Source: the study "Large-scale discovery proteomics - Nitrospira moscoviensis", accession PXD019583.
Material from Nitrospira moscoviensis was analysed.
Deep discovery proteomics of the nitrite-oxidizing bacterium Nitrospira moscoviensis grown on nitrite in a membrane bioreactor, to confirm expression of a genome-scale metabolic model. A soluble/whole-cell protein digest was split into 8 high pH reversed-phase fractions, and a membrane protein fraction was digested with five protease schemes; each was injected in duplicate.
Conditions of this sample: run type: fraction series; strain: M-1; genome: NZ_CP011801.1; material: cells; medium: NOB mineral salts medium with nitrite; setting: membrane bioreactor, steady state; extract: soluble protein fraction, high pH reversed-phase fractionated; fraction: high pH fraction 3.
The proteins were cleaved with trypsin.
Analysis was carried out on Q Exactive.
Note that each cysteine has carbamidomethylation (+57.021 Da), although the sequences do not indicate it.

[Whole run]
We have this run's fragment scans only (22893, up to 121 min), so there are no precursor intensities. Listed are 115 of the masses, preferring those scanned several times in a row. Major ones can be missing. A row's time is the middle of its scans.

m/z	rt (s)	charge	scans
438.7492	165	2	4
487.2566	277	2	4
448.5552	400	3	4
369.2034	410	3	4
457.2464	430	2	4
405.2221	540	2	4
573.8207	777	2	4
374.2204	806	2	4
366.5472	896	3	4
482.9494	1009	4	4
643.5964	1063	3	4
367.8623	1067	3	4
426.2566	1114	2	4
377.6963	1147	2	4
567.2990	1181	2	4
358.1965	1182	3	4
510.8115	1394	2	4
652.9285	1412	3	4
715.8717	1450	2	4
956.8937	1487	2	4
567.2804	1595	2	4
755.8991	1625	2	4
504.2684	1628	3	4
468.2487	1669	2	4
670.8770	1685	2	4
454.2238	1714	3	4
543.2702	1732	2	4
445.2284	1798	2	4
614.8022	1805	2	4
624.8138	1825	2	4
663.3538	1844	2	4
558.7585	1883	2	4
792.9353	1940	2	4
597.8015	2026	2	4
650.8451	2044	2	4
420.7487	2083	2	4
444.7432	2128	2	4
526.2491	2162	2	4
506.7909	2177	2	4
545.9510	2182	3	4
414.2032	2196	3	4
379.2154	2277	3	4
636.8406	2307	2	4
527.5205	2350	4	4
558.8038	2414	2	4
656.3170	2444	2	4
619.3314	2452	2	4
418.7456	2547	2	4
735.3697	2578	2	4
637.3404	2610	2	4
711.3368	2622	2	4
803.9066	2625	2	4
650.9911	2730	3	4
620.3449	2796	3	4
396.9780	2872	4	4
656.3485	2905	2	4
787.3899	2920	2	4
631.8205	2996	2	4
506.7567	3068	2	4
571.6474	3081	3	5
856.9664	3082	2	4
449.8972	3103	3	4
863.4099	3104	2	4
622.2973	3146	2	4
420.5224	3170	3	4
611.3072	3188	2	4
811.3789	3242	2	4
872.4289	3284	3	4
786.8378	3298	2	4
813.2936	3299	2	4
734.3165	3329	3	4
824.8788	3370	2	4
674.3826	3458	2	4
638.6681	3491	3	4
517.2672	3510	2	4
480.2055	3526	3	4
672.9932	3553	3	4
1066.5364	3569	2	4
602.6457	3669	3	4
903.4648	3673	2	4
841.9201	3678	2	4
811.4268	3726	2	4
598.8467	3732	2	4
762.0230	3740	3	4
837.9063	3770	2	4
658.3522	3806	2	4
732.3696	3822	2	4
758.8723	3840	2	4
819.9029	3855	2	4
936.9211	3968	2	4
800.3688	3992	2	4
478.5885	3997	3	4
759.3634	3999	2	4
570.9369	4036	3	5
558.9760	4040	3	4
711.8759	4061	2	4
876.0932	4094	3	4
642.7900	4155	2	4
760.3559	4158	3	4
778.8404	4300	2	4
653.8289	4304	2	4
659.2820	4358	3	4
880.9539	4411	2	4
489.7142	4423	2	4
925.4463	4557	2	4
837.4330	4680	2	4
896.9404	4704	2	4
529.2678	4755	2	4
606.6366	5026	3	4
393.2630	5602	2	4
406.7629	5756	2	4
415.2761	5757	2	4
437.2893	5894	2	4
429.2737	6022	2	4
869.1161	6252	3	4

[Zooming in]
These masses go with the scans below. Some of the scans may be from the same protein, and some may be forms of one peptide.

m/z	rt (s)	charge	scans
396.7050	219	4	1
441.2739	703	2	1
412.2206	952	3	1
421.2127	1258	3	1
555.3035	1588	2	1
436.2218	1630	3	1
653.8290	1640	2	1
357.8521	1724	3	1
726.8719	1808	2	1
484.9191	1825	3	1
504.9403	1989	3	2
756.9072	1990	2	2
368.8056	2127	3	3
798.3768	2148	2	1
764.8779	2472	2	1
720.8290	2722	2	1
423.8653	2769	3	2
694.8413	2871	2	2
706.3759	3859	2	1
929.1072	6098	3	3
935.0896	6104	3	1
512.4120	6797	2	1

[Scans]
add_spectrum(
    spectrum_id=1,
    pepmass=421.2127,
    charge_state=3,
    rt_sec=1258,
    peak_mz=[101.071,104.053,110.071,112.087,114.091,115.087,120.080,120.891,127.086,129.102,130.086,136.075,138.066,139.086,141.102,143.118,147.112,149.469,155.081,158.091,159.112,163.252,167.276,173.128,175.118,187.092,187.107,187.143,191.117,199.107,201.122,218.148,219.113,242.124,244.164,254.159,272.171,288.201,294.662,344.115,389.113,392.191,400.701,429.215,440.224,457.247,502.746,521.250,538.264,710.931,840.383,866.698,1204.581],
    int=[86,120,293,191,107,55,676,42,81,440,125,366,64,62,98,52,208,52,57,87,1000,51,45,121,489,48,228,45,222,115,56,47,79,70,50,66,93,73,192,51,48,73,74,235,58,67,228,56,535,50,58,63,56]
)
Peak assignments:
101.071 Q immonium
112.087 R-NH3 immonium
120.080 F immonium
127.086 int(GP-CO)
155.081 int(GP)
158.091 y1-NH3+
159.112 a2+
175.118 y1+
187.107 b2+
191.117 int(AF-CO)
219.113 int(AF)
294.662 y4++
392.191 y6-NH3++
400.701 y6++
429.215 y7++
502.746 y8++
538.264 y9++
Candidates:
1. SVAFGPDEQRR | almost certain
Protein: Putative (Glutamate-ammonia-ligase) adenylyltransferase, subunit A (Modular protein) (NITMOv2_1289, A0A0K2GAU2)

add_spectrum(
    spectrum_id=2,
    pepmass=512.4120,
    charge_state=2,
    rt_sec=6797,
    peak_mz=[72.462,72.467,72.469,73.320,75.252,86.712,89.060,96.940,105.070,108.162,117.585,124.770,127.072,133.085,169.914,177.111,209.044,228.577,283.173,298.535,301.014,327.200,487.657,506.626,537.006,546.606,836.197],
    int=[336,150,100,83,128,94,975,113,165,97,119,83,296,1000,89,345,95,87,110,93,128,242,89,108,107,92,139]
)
Peak assignments: none
Candidates: no reliable match

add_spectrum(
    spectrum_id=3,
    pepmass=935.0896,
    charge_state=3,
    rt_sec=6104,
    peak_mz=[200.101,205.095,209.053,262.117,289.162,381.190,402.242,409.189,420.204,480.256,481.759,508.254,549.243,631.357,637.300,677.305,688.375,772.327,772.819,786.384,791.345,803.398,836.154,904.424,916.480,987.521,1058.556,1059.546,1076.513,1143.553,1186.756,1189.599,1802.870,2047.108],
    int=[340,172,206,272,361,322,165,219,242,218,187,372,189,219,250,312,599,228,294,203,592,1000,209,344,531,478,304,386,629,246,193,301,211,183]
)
Peak assignments:
205.095 b2+
262.117 b3+
289.162 y3+
381.190 a4+
409.189 b4+
420.204 y4+
480.256 a5+
508.254 b5+
549.243 y5+
637.300 b6+
677.305 y7+
791.345 y8+
904.424 y9+
1076.513 y11+
1189.599 y12+
Candidates:
1. GFGFVEMSSDSEAQAAITALNGAEMGGR | highly likely
Protein: a variant or close relative of Putative RNA-binding protein RbpA (rbpA, A0A0K2GGK5)

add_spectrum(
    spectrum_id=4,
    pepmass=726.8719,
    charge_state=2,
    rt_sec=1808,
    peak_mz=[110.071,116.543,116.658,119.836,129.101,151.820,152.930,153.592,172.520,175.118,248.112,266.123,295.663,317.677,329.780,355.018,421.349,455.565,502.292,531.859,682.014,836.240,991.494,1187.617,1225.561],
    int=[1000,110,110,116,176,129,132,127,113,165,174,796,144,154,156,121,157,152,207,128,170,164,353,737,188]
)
Peak assignments:
110.071 H immonium
175.118 y1+
248.112 b3-H2O+
266.123 b3+
502.292 y4+
991.494 y9+
1187.617 y11+
Candidates:
1. AGHPVSISSDVVER | highly likely
Protein: Uncharacterized protein (NITMOv2_1264, A0A0K2GAR3)

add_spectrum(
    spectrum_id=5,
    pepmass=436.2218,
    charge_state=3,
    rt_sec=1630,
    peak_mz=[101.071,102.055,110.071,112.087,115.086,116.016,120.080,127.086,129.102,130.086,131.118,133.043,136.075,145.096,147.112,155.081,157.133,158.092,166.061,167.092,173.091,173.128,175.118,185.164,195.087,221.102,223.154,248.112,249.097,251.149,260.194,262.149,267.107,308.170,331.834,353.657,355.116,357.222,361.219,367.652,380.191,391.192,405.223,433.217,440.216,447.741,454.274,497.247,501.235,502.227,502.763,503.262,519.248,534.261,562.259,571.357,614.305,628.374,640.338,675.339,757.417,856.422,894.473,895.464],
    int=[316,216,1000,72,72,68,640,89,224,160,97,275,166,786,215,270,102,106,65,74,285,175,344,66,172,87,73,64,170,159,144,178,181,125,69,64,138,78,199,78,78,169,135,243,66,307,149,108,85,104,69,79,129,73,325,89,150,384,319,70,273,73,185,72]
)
Peak assignments:
102.055 a1+
110.071 H immonium
129.102 y1-H2O+
130.086 y1-NH3+
133.043 C(cam) immonium
147.112 y1+
173.091 a2+
260.194 y2+
308.170 int(GHL)
331.834 y8+++
355.116 int(CGH)
380.191 int(LHE)
433.217 b4-H2O+
454.274 y4+
497.247 y8++
562.259 b5-H2O+
614.305 y5+
675.339 b6-H2O+
856.422 y7+
Candidates:
1. EALHELCGHLK | almost certain
Protein: Ribonuclease D (rnd, A0A0K2GC38)
Likely co-fragmented peptide: TALQHEGPISVR/3 at m/z 436.57, with y1+ 175.118, y3+ 361.219, y6+ 628.374, y7+ 757.417, y8+ 894.473

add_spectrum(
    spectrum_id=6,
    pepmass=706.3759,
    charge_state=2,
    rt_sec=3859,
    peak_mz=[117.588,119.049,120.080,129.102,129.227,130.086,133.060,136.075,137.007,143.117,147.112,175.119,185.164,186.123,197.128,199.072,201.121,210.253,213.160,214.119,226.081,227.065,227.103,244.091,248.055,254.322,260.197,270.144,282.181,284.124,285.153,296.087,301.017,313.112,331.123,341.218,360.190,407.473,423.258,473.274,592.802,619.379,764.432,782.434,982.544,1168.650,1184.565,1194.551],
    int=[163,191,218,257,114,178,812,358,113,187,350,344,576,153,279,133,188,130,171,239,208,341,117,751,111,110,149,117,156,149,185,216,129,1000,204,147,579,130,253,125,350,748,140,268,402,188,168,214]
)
Peak assignments:
129.102 y1-H2O+
130.086 y1-NH3+
136.075 Y immonium
147.112 y1+
197.128 int(PV)
201.121 int(VT)
226.081 b2-H2O+
227.065 b2-NH3+
244.091 b2+
260.197 y2+
313.112 b3-H2O+
331.123 b3+
360.190 int(VYP)
423.258 y3+
473.274 int(PVYL)
619.379 y5+
782.434 y6+
1168.650 y10+
Candidates:
1. DQSVTVYPVYLK | almost certain
Protein: Putative ABC transporter, permease component (NITMOv2_0969, A0A0K2G8X3)

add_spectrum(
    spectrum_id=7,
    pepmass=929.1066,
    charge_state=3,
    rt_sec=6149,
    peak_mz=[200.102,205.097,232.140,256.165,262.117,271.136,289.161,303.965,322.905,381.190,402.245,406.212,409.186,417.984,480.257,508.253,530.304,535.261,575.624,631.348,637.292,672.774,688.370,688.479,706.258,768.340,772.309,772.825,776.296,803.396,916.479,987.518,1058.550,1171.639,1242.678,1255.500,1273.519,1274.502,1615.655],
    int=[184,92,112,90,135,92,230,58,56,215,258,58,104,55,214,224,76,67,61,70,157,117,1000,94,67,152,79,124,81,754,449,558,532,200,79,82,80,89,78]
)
Peak assignments:
200.102 int(AQ)
205.097 b2+
232.140 y2+
256.165 int(AAI)
262.117 b3+
289.161 y3+
381.190 a4+
402.245 y4+
409.186 b4+
480.257 a5+
508.253 b5+
530.304 y5+
631.348 y6+
637.292 b6+
688.370 y7+
768.340 b7+
803.396 y8+
916.479 y9+
987.518 y10+
1058.550 y11+
1171.639 y12+
1242.678 y13+
1255.500 b12-H2O+
Candidates:
1. GFGFVEMSSDSEAQAAIAALN[+0.9840]GTQLGGR | almost certain
Protein: Putative RNA-binding protein RbpA (rbpA, A0A0K2GGK5)

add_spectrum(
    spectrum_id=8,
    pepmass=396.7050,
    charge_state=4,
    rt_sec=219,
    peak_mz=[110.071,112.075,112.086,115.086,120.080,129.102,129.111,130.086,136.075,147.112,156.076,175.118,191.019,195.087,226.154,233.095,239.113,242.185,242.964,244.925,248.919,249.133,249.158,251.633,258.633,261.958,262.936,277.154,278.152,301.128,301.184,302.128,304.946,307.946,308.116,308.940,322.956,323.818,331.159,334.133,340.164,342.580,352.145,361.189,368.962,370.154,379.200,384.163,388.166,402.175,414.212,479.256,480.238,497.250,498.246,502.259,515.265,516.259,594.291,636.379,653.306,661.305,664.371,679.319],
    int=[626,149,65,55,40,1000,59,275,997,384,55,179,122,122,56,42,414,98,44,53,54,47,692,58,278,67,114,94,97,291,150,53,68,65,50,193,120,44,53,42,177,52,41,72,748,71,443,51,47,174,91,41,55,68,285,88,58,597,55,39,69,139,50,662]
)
Peak assignments: none
Candidates: no reliable match

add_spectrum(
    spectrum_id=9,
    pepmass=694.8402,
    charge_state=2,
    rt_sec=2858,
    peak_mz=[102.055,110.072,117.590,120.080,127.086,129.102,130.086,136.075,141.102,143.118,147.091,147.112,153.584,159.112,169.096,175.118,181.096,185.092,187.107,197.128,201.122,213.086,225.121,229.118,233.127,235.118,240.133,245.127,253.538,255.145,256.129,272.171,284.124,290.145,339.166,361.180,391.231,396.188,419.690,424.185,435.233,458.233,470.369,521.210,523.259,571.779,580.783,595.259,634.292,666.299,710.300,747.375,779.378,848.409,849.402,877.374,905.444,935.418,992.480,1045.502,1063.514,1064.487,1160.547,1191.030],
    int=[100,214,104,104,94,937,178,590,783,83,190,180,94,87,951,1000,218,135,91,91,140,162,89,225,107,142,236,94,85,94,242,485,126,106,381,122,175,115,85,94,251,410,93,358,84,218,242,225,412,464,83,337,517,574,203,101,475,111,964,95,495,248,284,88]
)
Peak assignments:
175.118 y1+
201.122 a2+
229.118 b2+
256.129 int(PAS)
284.124 int(DPA)
290.145 y2+
361.180 y3+
521.210 y4+
523.259 y10-H2O++
571.779 y11-H2O++
580.783 y11++
634.292 y5+
747.375 y6+
848.409 y7+
905.444 y8+
992.480 y9+
1045.502 y10-H2O+
1063.514 y10+
1160.547 y11+
Candidates:
1. IDPASGTLICADR | almost certain
Protein: Ribonuclease D (rnd, A0A0K2GC38)

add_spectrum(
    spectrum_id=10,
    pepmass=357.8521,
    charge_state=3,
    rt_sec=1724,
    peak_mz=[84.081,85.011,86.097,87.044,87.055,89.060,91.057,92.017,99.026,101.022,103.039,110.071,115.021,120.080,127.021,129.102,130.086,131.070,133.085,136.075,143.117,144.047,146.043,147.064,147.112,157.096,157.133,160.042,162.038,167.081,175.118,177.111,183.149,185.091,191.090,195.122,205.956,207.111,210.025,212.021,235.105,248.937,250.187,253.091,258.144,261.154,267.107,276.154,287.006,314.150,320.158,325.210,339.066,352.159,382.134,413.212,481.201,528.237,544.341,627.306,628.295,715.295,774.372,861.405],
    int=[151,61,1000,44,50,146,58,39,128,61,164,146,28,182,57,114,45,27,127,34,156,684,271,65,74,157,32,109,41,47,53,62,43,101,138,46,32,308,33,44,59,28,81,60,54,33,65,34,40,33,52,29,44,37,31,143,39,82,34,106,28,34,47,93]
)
Peak assignments:
84.081 K-NH3 immonium
86.097 L/I immonium
110.071 H immonium
120.080 F immonium
129.102 y1-H2O+
130.086 y1-NH3+
147.112 y1+
183.149 a2+
207.111 y3++
258.144 y2-H2O+
276.154 y2+
320.158 y8+++
352.159 int(VDH)
382.134 int(DHE)
413.212 y3+
481.201 int(VDHE)
528.237 y4+
627.306 y5+
774.372 y6+
861.405 y7+
Candidates:
1. LPSFVDHEK | almost certain
Protein: Putative Heat shock protein Hsp20 (NITMOv2_0607, A0A0K2G7W0)

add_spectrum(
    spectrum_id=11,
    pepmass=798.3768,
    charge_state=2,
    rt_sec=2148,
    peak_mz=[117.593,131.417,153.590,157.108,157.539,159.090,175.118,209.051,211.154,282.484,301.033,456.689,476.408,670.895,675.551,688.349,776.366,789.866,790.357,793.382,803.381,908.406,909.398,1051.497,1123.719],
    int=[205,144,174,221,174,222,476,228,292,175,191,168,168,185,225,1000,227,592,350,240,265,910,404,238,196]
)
Peak assignments:
157.108 y1-H2O+
159.090 W immonium
175.118 y1+
688.349 y6+
789.866 parent-NH3++
793.382 b7+
803.381 y7+
908.406 b8+
Candidates:
1. RVGYTTDDWQAGAR | about even
Protein: Putative (Glutamate-ammonia-ligase) adenylyltransferase, subunit A (Modular protein) (NITMOv2_1289, A0A0K2GAU2), if the peptide is right

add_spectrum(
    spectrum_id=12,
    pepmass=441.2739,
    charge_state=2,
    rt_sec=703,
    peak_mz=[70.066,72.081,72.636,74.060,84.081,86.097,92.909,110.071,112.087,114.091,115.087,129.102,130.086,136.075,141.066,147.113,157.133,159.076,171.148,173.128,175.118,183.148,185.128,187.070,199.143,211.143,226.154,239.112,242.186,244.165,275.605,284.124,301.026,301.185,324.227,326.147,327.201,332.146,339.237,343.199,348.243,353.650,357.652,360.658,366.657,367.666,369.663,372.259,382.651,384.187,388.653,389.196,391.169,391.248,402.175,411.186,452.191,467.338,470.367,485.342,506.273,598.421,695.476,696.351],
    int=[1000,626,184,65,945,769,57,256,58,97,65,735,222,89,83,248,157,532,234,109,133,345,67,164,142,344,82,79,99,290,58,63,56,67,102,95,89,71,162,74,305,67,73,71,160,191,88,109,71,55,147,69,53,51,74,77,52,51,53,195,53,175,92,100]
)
Peak assignments:
70.066 P immonium
84.081 K-NH3 immonium
86.097 L/I immonium
129.102 y1-H2O+
130.086 y1-NH3+
147.113 y1+
159.076 a2+
187.070 b2+
226.154 y2-H2O+
244.165 y2+
284.124 b3+
324.227 int(PLI)
339.237 int(IKP)
348.243 y6++
372.259 y3+
485.342 y4+
598.421 y5+
695.476 y6+
Candidates:
1. DAPLIKPK | almost certain
Protein: Putative (Glutamate-ammonia-ligase) adenylyltransferase, subunit A (Modular protein) (NITMOv2_1289, A0A0K2GAU2)

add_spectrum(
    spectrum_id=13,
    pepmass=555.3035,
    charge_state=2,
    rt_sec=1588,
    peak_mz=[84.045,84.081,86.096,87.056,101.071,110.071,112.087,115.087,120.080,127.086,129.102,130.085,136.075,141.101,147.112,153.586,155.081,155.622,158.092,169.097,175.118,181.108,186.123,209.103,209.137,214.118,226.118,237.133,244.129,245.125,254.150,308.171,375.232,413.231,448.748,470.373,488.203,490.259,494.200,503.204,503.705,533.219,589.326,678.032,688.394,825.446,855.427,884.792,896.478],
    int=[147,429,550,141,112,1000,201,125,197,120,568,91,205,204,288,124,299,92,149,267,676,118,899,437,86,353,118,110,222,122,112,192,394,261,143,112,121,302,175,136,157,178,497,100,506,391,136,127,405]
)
Peak assignments:
86.096 L/I immonium
87.056 a1+
110.071 H immonium
112.087 R-NH3 immonium
158.092 y1-NH3+
175.118 y1+
181.108 int(AH-CO)
186.123 a2+
209.103 int(AH)
209.137 int(HV-CO)
214.118 b2+
237.133 int(HV)
245.125 y2-NH3+
308.171 int(VAH)
375.232 y3+
413.231 y7++
448.748 y8++
490.259 y4+
589.326 y5+
688.394 y6+
825.446 y7+
896.478 y8+
Candidates:
1. NVAHVVDLSR | almost certain
Protein: Glycosyltransferase RgtA/B/C/D-like domain-containing protein (NITMOv2_3375, A0A0K2GGM0)

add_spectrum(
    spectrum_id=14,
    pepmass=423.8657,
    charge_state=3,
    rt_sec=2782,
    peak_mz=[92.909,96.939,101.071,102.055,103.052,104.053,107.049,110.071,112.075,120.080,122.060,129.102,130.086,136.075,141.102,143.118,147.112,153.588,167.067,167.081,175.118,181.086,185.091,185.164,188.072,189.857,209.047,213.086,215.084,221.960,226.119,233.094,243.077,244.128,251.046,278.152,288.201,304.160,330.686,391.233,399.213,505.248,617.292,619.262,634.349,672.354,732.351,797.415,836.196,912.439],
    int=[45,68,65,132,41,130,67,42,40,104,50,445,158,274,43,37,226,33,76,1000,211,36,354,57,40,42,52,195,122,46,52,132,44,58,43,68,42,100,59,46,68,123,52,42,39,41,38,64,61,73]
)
Peak assignments:
102.055 a1+
104.053 M immonium
129.102 y1-H2O+
130.086 y1-NH3+
136.075 Y immonium
147.112 y1+
233.094 a2+
243.077 b2-H2O+
278.152 y2+
391.233 y3+
399.213 y6++
505.248 y8++
619.262 int(PDYDK)
634.349 y5+
732.351 int(PDYDKL)
797.415 y6+
912.439 y7+
Candidates:
1. EMPDYDKLMK | almost certain
Protein: phosphoserine phosphatase (thrH, A0A0K2GIK2)

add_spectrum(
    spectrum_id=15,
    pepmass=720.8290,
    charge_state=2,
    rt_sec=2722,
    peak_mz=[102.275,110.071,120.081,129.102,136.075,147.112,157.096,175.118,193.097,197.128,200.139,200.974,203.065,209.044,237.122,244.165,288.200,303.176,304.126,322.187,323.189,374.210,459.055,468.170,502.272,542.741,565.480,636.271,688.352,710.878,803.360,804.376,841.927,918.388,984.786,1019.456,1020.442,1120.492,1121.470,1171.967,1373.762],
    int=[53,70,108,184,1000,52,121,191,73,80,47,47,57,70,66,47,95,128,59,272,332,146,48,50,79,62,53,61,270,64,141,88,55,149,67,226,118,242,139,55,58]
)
Peak assignments:
129.102 a2+
136.075 Y immonium
157.096 b2+
175.118 y1+
303.176 y3+
374.210 y4+
502.272 y5+
688.352 y6+
918.388 y8+
1019.456 y9+
1120.492 y10+
Candidates:
1. VGYTTDDWQAGAR as its M+1 isotope | almost certain
Protein: Putative (Glutamate-ammonia-ligase) adenylyltransferase, subunit A (Modular protein) (NITMOv2_1289, A0A0K2GAU2)

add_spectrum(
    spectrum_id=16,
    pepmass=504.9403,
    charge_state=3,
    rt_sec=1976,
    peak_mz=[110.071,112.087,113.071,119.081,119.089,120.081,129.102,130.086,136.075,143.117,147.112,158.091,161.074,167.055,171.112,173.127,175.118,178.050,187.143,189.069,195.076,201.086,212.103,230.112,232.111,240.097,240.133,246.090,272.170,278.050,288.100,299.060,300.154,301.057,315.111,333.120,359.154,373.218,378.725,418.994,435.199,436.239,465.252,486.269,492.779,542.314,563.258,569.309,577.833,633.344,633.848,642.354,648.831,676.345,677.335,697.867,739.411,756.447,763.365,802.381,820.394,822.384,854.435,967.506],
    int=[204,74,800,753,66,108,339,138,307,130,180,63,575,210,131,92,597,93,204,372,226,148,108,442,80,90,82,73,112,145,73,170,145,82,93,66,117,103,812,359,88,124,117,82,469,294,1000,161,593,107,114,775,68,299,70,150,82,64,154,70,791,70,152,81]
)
Peak assignments:
112.087 R-NH3 immonium
158.091 y1-NH3+
175.118 y1+
212.103 b2-H2O+
230.112 b2+
300.154 int(EAV)
359.154 b3+
373.218 y3+
378.725 y7++
436.239 y8++
492.779 y9++
542.314 y10++
569.309 y5-NH3+
577.833 y11++
633.344 y12-H2O++
633.848 y12-H2O++ isotope
697.867 y13-NH3++
739.411 y7-NH3+
756.447 y7+
Candidates:
1. TQEAVIDAVGRPTR | almost certain
Protein: Threonine synthase (thrC, A0A0K2GD70)
Likely co-fragmented peptide: GMGSIGAMER/2 at m/z 504.73, with b2+ 189.069, b3+ 246.090, b4+ 333.120, y3+ 435.199, y5+ 563.258, y6+ 676.345, y8+ 820.394

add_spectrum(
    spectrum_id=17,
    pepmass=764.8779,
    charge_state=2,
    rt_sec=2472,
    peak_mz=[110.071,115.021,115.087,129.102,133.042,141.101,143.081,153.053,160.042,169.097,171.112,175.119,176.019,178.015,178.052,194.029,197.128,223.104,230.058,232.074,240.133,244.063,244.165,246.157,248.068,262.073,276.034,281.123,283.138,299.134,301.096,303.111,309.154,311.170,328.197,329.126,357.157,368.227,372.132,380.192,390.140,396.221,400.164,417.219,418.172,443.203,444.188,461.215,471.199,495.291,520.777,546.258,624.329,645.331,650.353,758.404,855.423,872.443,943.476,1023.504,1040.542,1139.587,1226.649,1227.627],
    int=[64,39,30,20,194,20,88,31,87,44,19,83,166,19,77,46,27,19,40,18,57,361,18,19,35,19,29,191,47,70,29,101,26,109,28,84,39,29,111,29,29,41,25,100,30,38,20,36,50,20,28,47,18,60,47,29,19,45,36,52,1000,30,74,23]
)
Peak assignments:
115.087 a2+
133.042 C(cam) immonium
141.101 int(PA-CO)
143.081 b2+
169.097 int(PA)
175.119 y1+
197.128 int(VP)
230.058 int(CS-H2O)
232.074 int(AC)
246.157 y2+
248.068 int(CS)
283.138 int(PAN)
303.111 b3+
372.132 b4-H2O+
390.140 b4+
396.221 int(PANI)
417.219 y4+
418.172 int(ACSV)
444.188 int(CSVP)
471.199 b5-H2O+
495.291 int(PANIV)
520.777 y10++
546.258 y5+
624.329 int(PANIVE)
645.331 y6+
758.404 y7+
855.423 y8-NH3+
872.443 y8+
943.476 y9+
1023.504 y10-NH3+
1040.542 y10+
1226.649 y12+
Candidates:
1. AACSVPANIVEGNAR | almost certain
Protein: Ribosomal protein S23 (NITMOv2_3481, A0A0K2GFZ1)

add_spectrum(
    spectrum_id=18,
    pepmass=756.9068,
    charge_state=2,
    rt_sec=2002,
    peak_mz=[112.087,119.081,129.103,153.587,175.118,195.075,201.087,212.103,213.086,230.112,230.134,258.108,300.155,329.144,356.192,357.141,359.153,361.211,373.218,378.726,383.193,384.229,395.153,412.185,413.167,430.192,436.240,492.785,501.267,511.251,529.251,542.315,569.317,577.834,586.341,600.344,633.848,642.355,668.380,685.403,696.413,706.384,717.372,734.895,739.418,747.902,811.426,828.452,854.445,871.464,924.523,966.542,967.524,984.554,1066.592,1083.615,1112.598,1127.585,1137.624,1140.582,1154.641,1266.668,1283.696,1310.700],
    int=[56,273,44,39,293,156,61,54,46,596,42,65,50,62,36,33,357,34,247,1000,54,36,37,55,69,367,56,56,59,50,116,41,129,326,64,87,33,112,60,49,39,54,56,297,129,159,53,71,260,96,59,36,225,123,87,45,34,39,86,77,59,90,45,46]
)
The same neutral mass as scan 16, at another charge and at about the same time. Shared peaks include that scan's b3+, y1+, y3+, y7++, y8++, y9++, y10++ and y11++.
Peak assignments:
112.087 R-NH3 immonium
175.118 y1+
201.087 int(EA)
212.103 b2-H2O+
213.086 b2-NH3+
230.112 b2+
258.108 int(QE)
300.155 int(EAV)
329.144 int(QEA)
356.192 y3-NH3+
359.153 b3+
373.218 y3+
378.726 y7++
412.185 b4-H2O+
413.167 b4-NH3+
430.192 b4+
436.240 y8++
492.785 y9++
501.267 a5+
511.251 b5-H2O+
529.251 b5+
542.315 y10++
569.317 y5-NH3+
577.834 y11++
586.341 y5+
633.848 y12-NH3++
642.355 b6+
668.380 y6-NH3+
685.403 y6+
706.384 y13++
739.418 y7-NH3+
747.902 parent-H2O++
854.445 y8-NH3+
871.464 y8+
966.542 y9-H2O+
967.524 y9-NH3+
984.554 y9+
1066.592 y10-NH3+
1083.615 y10+
1112.598 a11+
1137.624 y11-NH3+
1140.582 b11+
1154.641 y11+
1266.668 y12-NH3+
1283.696 y12+
Candidates:
1. TQEAVIDAVGRPTR | almost certain
Protein: Threonine synthase (thrC, A0A0K2GD70)

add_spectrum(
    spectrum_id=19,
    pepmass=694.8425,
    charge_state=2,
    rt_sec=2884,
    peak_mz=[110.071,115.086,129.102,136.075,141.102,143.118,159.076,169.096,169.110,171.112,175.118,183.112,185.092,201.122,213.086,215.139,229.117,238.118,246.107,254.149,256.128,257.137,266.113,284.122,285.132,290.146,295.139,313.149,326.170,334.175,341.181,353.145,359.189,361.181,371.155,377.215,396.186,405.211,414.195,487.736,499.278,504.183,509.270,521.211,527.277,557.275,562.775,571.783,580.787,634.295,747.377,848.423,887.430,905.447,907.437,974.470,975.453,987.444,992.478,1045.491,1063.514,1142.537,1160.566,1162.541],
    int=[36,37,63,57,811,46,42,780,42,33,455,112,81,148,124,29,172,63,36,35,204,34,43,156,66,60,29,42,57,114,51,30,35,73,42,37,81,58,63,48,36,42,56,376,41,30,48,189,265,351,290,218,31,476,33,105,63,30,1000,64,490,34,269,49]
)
Same precursor as scan 9 and at about the same time. Shared peaks include scan 9's y5+, y6+, y7+, y8+, y9+, y10+, y11+ and y11++.
Peak assignments:
141.102 int(PA-CO)
159.076 int(AS)
169.096 int(PA)
175.118 y1+
185.092 int(DP-CO)
201.122 a2+
213.086 int(DP)
215.139 int(TL)
229.117 b2+
238.118 int(PAS-H2O)
246.107 int(SGT)
256.128 int(PAS)
284.122 int(DPA)
290.146 y2+
313.149 int(PASG)
326.170 b3+
359.189 int(SGTL)
361.181 y3+
371.155 int(DPAS)
414.195 int(PASGT)
487.736 y9-H2O++
504.183 y4-NH3+
521.211 y4+
527.277 int(PASGTL)
571.783 y11-H2O++
580.787 y11++
634.295 y5+
747.377 y6+
848.423 y7+
887.430 y8-H2O+
905.447 y8+
974.470 y9-H2O+
975.453 y9-NH3+
992.478 y9+
1063.514 y10+
1160.566 y11+
Candidates:
1. IDPASGTLICADR | almost certain
Protein: Ribonuclease D (rnd, A0A0K2GC38)

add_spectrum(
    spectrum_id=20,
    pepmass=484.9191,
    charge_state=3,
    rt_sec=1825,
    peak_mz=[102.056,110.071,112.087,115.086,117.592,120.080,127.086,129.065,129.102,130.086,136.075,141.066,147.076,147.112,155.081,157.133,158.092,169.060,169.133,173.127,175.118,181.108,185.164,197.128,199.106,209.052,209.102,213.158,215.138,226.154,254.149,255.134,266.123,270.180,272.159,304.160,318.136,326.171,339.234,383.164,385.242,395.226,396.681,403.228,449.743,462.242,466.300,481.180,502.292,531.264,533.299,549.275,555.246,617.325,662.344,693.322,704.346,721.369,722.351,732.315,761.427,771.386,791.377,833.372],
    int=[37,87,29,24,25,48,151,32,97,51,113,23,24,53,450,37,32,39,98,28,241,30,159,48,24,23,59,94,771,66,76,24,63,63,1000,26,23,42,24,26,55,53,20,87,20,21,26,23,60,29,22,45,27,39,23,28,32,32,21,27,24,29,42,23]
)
Same neutral mass as scan 4, at another charge and at about the same time. Shared peaks include that scan's b3+, y1+ and y4+.
Peak assignments:
102.056 E immonium
110.071 H immonium
112.087 R-NH3 immonium
129.065 b2+
158.092 y1-NH3+
175.118 y1+
266.123 b3+
304.160 y2+
403.228 y3+
462.242 b5+
502.292 y4+
531.264 b6-H2O+
549.275 b6+
617.325 y5+
704.346 y6+
Candidates:
1. AGHPVSISSDVVER | almost certain
Protein: Uncharacterized protein (NITMOv2_1264, A0A0K2GAR3)

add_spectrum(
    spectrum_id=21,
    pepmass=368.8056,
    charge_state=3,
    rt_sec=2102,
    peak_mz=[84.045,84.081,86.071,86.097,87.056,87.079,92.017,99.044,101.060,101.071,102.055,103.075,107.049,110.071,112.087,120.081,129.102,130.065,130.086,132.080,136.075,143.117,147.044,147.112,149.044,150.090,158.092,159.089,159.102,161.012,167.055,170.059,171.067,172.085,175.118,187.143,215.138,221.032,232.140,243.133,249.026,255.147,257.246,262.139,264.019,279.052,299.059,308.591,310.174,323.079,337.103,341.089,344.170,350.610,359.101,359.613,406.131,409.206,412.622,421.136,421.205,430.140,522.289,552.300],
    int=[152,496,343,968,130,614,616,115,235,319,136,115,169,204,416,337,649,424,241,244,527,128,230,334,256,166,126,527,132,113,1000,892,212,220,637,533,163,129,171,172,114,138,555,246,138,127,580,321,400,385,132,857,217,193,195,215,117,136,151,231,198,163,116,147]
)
Peak assignments: none
Candidates: unknown

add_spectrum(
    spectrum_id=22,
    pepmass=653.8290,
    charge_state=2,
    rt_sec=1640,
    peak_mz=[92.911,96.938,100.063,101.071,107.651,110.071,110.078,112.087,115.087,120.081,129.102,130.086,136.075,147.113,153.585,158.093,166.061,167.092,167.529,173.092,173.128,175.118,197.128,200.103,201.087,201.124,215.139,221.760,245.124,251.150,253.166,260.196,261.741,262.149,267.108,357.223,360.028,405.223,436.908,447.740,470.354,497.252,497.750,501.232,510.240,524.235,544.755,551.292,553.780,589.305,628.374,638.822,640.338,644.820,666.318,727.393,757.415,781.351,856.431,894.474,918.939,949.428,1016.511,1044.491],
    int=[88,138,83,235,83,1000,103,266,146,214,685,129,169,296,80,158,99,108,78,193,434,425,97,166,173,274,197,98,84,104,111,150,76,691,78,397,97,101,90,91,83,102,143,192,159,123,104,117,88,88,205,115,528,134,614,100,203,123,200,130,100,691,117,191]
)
The same neutral mass as scan 5, in a different charge state and at about the same time. Shared peaks include that scan's y1+, y2+, y7+ and y8++.
Peak assignments:
110.071 H immonium
129.102 y1-H2O+
130.086 y1-NH3+
147.113 y1+
173.092 a2+
201.087 b2+
260.196 y2+
497.252 y8++
524.235 b9++
589.305 y10++
644.820 parent-H2O++
727.393 y6+
856.431 y7+
Candidates:
1. EALHELCGHLK | highly likely
Protein: Ribonuclease D (rnd, A0A0K2GC38)
Likely co-fragmented peptide: SLRPADFQESR/2 at m/z 653.33, with y1+ 175.118, b2+ 201.124, y2+ 262.149, b3+ 357.223, b6+ 640.338, y5+ 666.318, y6+ 781.351

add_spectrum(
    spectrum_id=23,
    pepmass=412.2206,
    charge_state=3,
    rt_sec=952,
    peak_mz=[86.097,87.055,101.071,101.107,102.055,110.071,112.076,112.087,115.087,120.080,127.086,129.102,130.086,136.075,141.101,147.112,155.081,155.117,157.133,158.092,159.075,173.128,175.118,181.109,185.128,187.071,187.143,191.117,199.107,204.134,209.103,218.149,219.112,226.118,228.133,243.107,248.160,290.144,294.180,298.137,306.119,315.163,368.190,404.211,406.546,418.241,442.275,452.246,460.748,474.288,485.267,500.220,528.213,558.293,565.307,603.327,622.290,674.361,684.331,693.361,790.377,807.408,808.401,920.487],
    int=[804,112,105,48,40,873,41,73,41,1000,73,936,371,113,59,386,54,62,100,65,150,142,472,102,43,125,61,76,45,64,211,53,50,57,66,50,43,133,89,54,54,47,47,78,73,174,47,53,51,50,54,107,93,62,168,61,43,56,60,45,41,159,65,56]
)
Peak assignments:
86.097 L/I immonium
87.055 N immonium
101.071 Q immonium
101.107 a1+
112.087 R-NH3 immonium
120.080 F immonium
158.092 y1-NH3+
175.118 y1+
226.118 b2-H2O+
290.144 y2+
298.137 b3-NH3+
315.163 b3+
404.211 y6++
406.546 parent-NH3+++
418.241 y3+
460.748 y7++
565.307 y4+
693.361 y5+
790.377 y6-NH3+
807.408 y6+
920.487 y7+
Candidates:
1. KDALNQFKDR | almost certain
Protein: Putative (Glutamate-ammonia-ligase) adenylyltransferase, subunit A (Modular protein) (NITMOv2_1289, A0A0K2GAU2)

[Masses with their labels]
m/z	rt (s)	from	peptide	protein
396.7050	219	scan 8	unassigned	-
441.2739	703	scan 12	DAPLIKPK	Putative (Glutamate-ammonia-ligase) adenylyltransferase, subunit A (Modular protein) (A0A0K2GAU2)
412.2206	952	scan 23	KDALNQFKDR	Putative (Glutamate-ammonia-ligase) adenylyltransferase, subunit A (Modular protein) (A0A0K2GAU2)
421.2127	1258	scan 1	SVAFGPDEQRR	Putative (Glutamate-ammonia-ligase) adenylyltransferase, subunit A (Modular protein) (A0A0K2GAU2)
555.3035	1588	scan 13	NVAHVVDLSR	Glycosyltransferase RgtA/B/C/D-like domain-containing protein (A0A0K2GGM0)
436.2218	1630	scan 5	EALHELCGHLK	rnd
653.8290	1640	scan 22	EALHELCGHLK	rnd
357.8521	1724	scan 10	LPSFVDHEK	Putative Heat shock protein Hsp20 (A0A0K2G7W0)
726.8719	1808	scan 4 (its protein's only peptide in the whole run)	AGHPVSISSDVVER	Uncharacterized protein (A0A0K2GAR3) (rests on one peptide)
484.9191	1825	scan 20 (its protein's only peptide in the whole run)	AGHPVSISSDVVER	Uncharacterized protein (A0A0K2GAR3) (rests on one peptide)
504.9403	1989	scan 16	TQEAVIDAVGRPTR	thrC
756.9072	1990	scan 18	TQEAVIDAVGRPTR	thrC
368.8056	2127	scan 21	unassigned	-
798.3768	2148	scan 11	RVGYTTDDWQAGAR (uncertain)	Putative (Glutamate-ammonia-ligase) adenylyltransferase, subunit A (Modular protein) (A0A0K2GAU2), if the peptide is right
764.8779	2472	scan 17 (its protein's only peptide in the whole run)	AACSVPANIVEGNAR	Ribosomal protein S23 (A0A0K2GFZ1) (rests on one peptide)
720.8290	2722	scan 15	VGYTTDDWQAGAR as its M+1 isotope	Putative (Glutamate-ammonia-ligase) adenylyltransferase, subunit A (Modular protein) (A0A0K2GAU2)
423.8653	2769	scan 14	EMPDYDKLMK	thrH
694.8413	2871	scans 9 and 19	IDPASGTLICADR	rnd
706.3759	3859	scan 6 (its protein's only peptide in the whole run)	DQSVTVYPVYLK	Putative ABC transporter, permease component (A0A0K2G8X3) (rests on one peptide)
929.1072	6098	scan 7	GFGFVEMSSDSEAQAAIAALN[+0.9840]GTQLGGR	rbpA
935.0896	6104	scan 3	GFGFVEMSSDSEAQAAITALNGAEMGGR	a variant or close relative of rbpA
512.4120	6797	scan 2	unassigned	-

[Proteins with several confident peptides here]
- Scans 1, 12, 15 and 23: 4 peptides of Putative (Glutamate-ammonia-ligase) adenylyltransferase, subunit A (Modular protein) (NITMOv2_1289, A0A0K2GAU2). These scans cover residues 146-156, 367-374, 395-404 and 715-727 of its 751 residues. Scan 11 may belong here too.
- Scans 3 and 7: 2 peptides of Putative RNA-binding protein RbpA (rbpA, A0A0K2GGK5) or of its close relatives.
- Scans 5, 9, 19 and 22: 2 peptides of Ribonuclease D (rnd, A0A0K2GC38). These scans cover residues 12-22 and 382-394 of its 396 residues.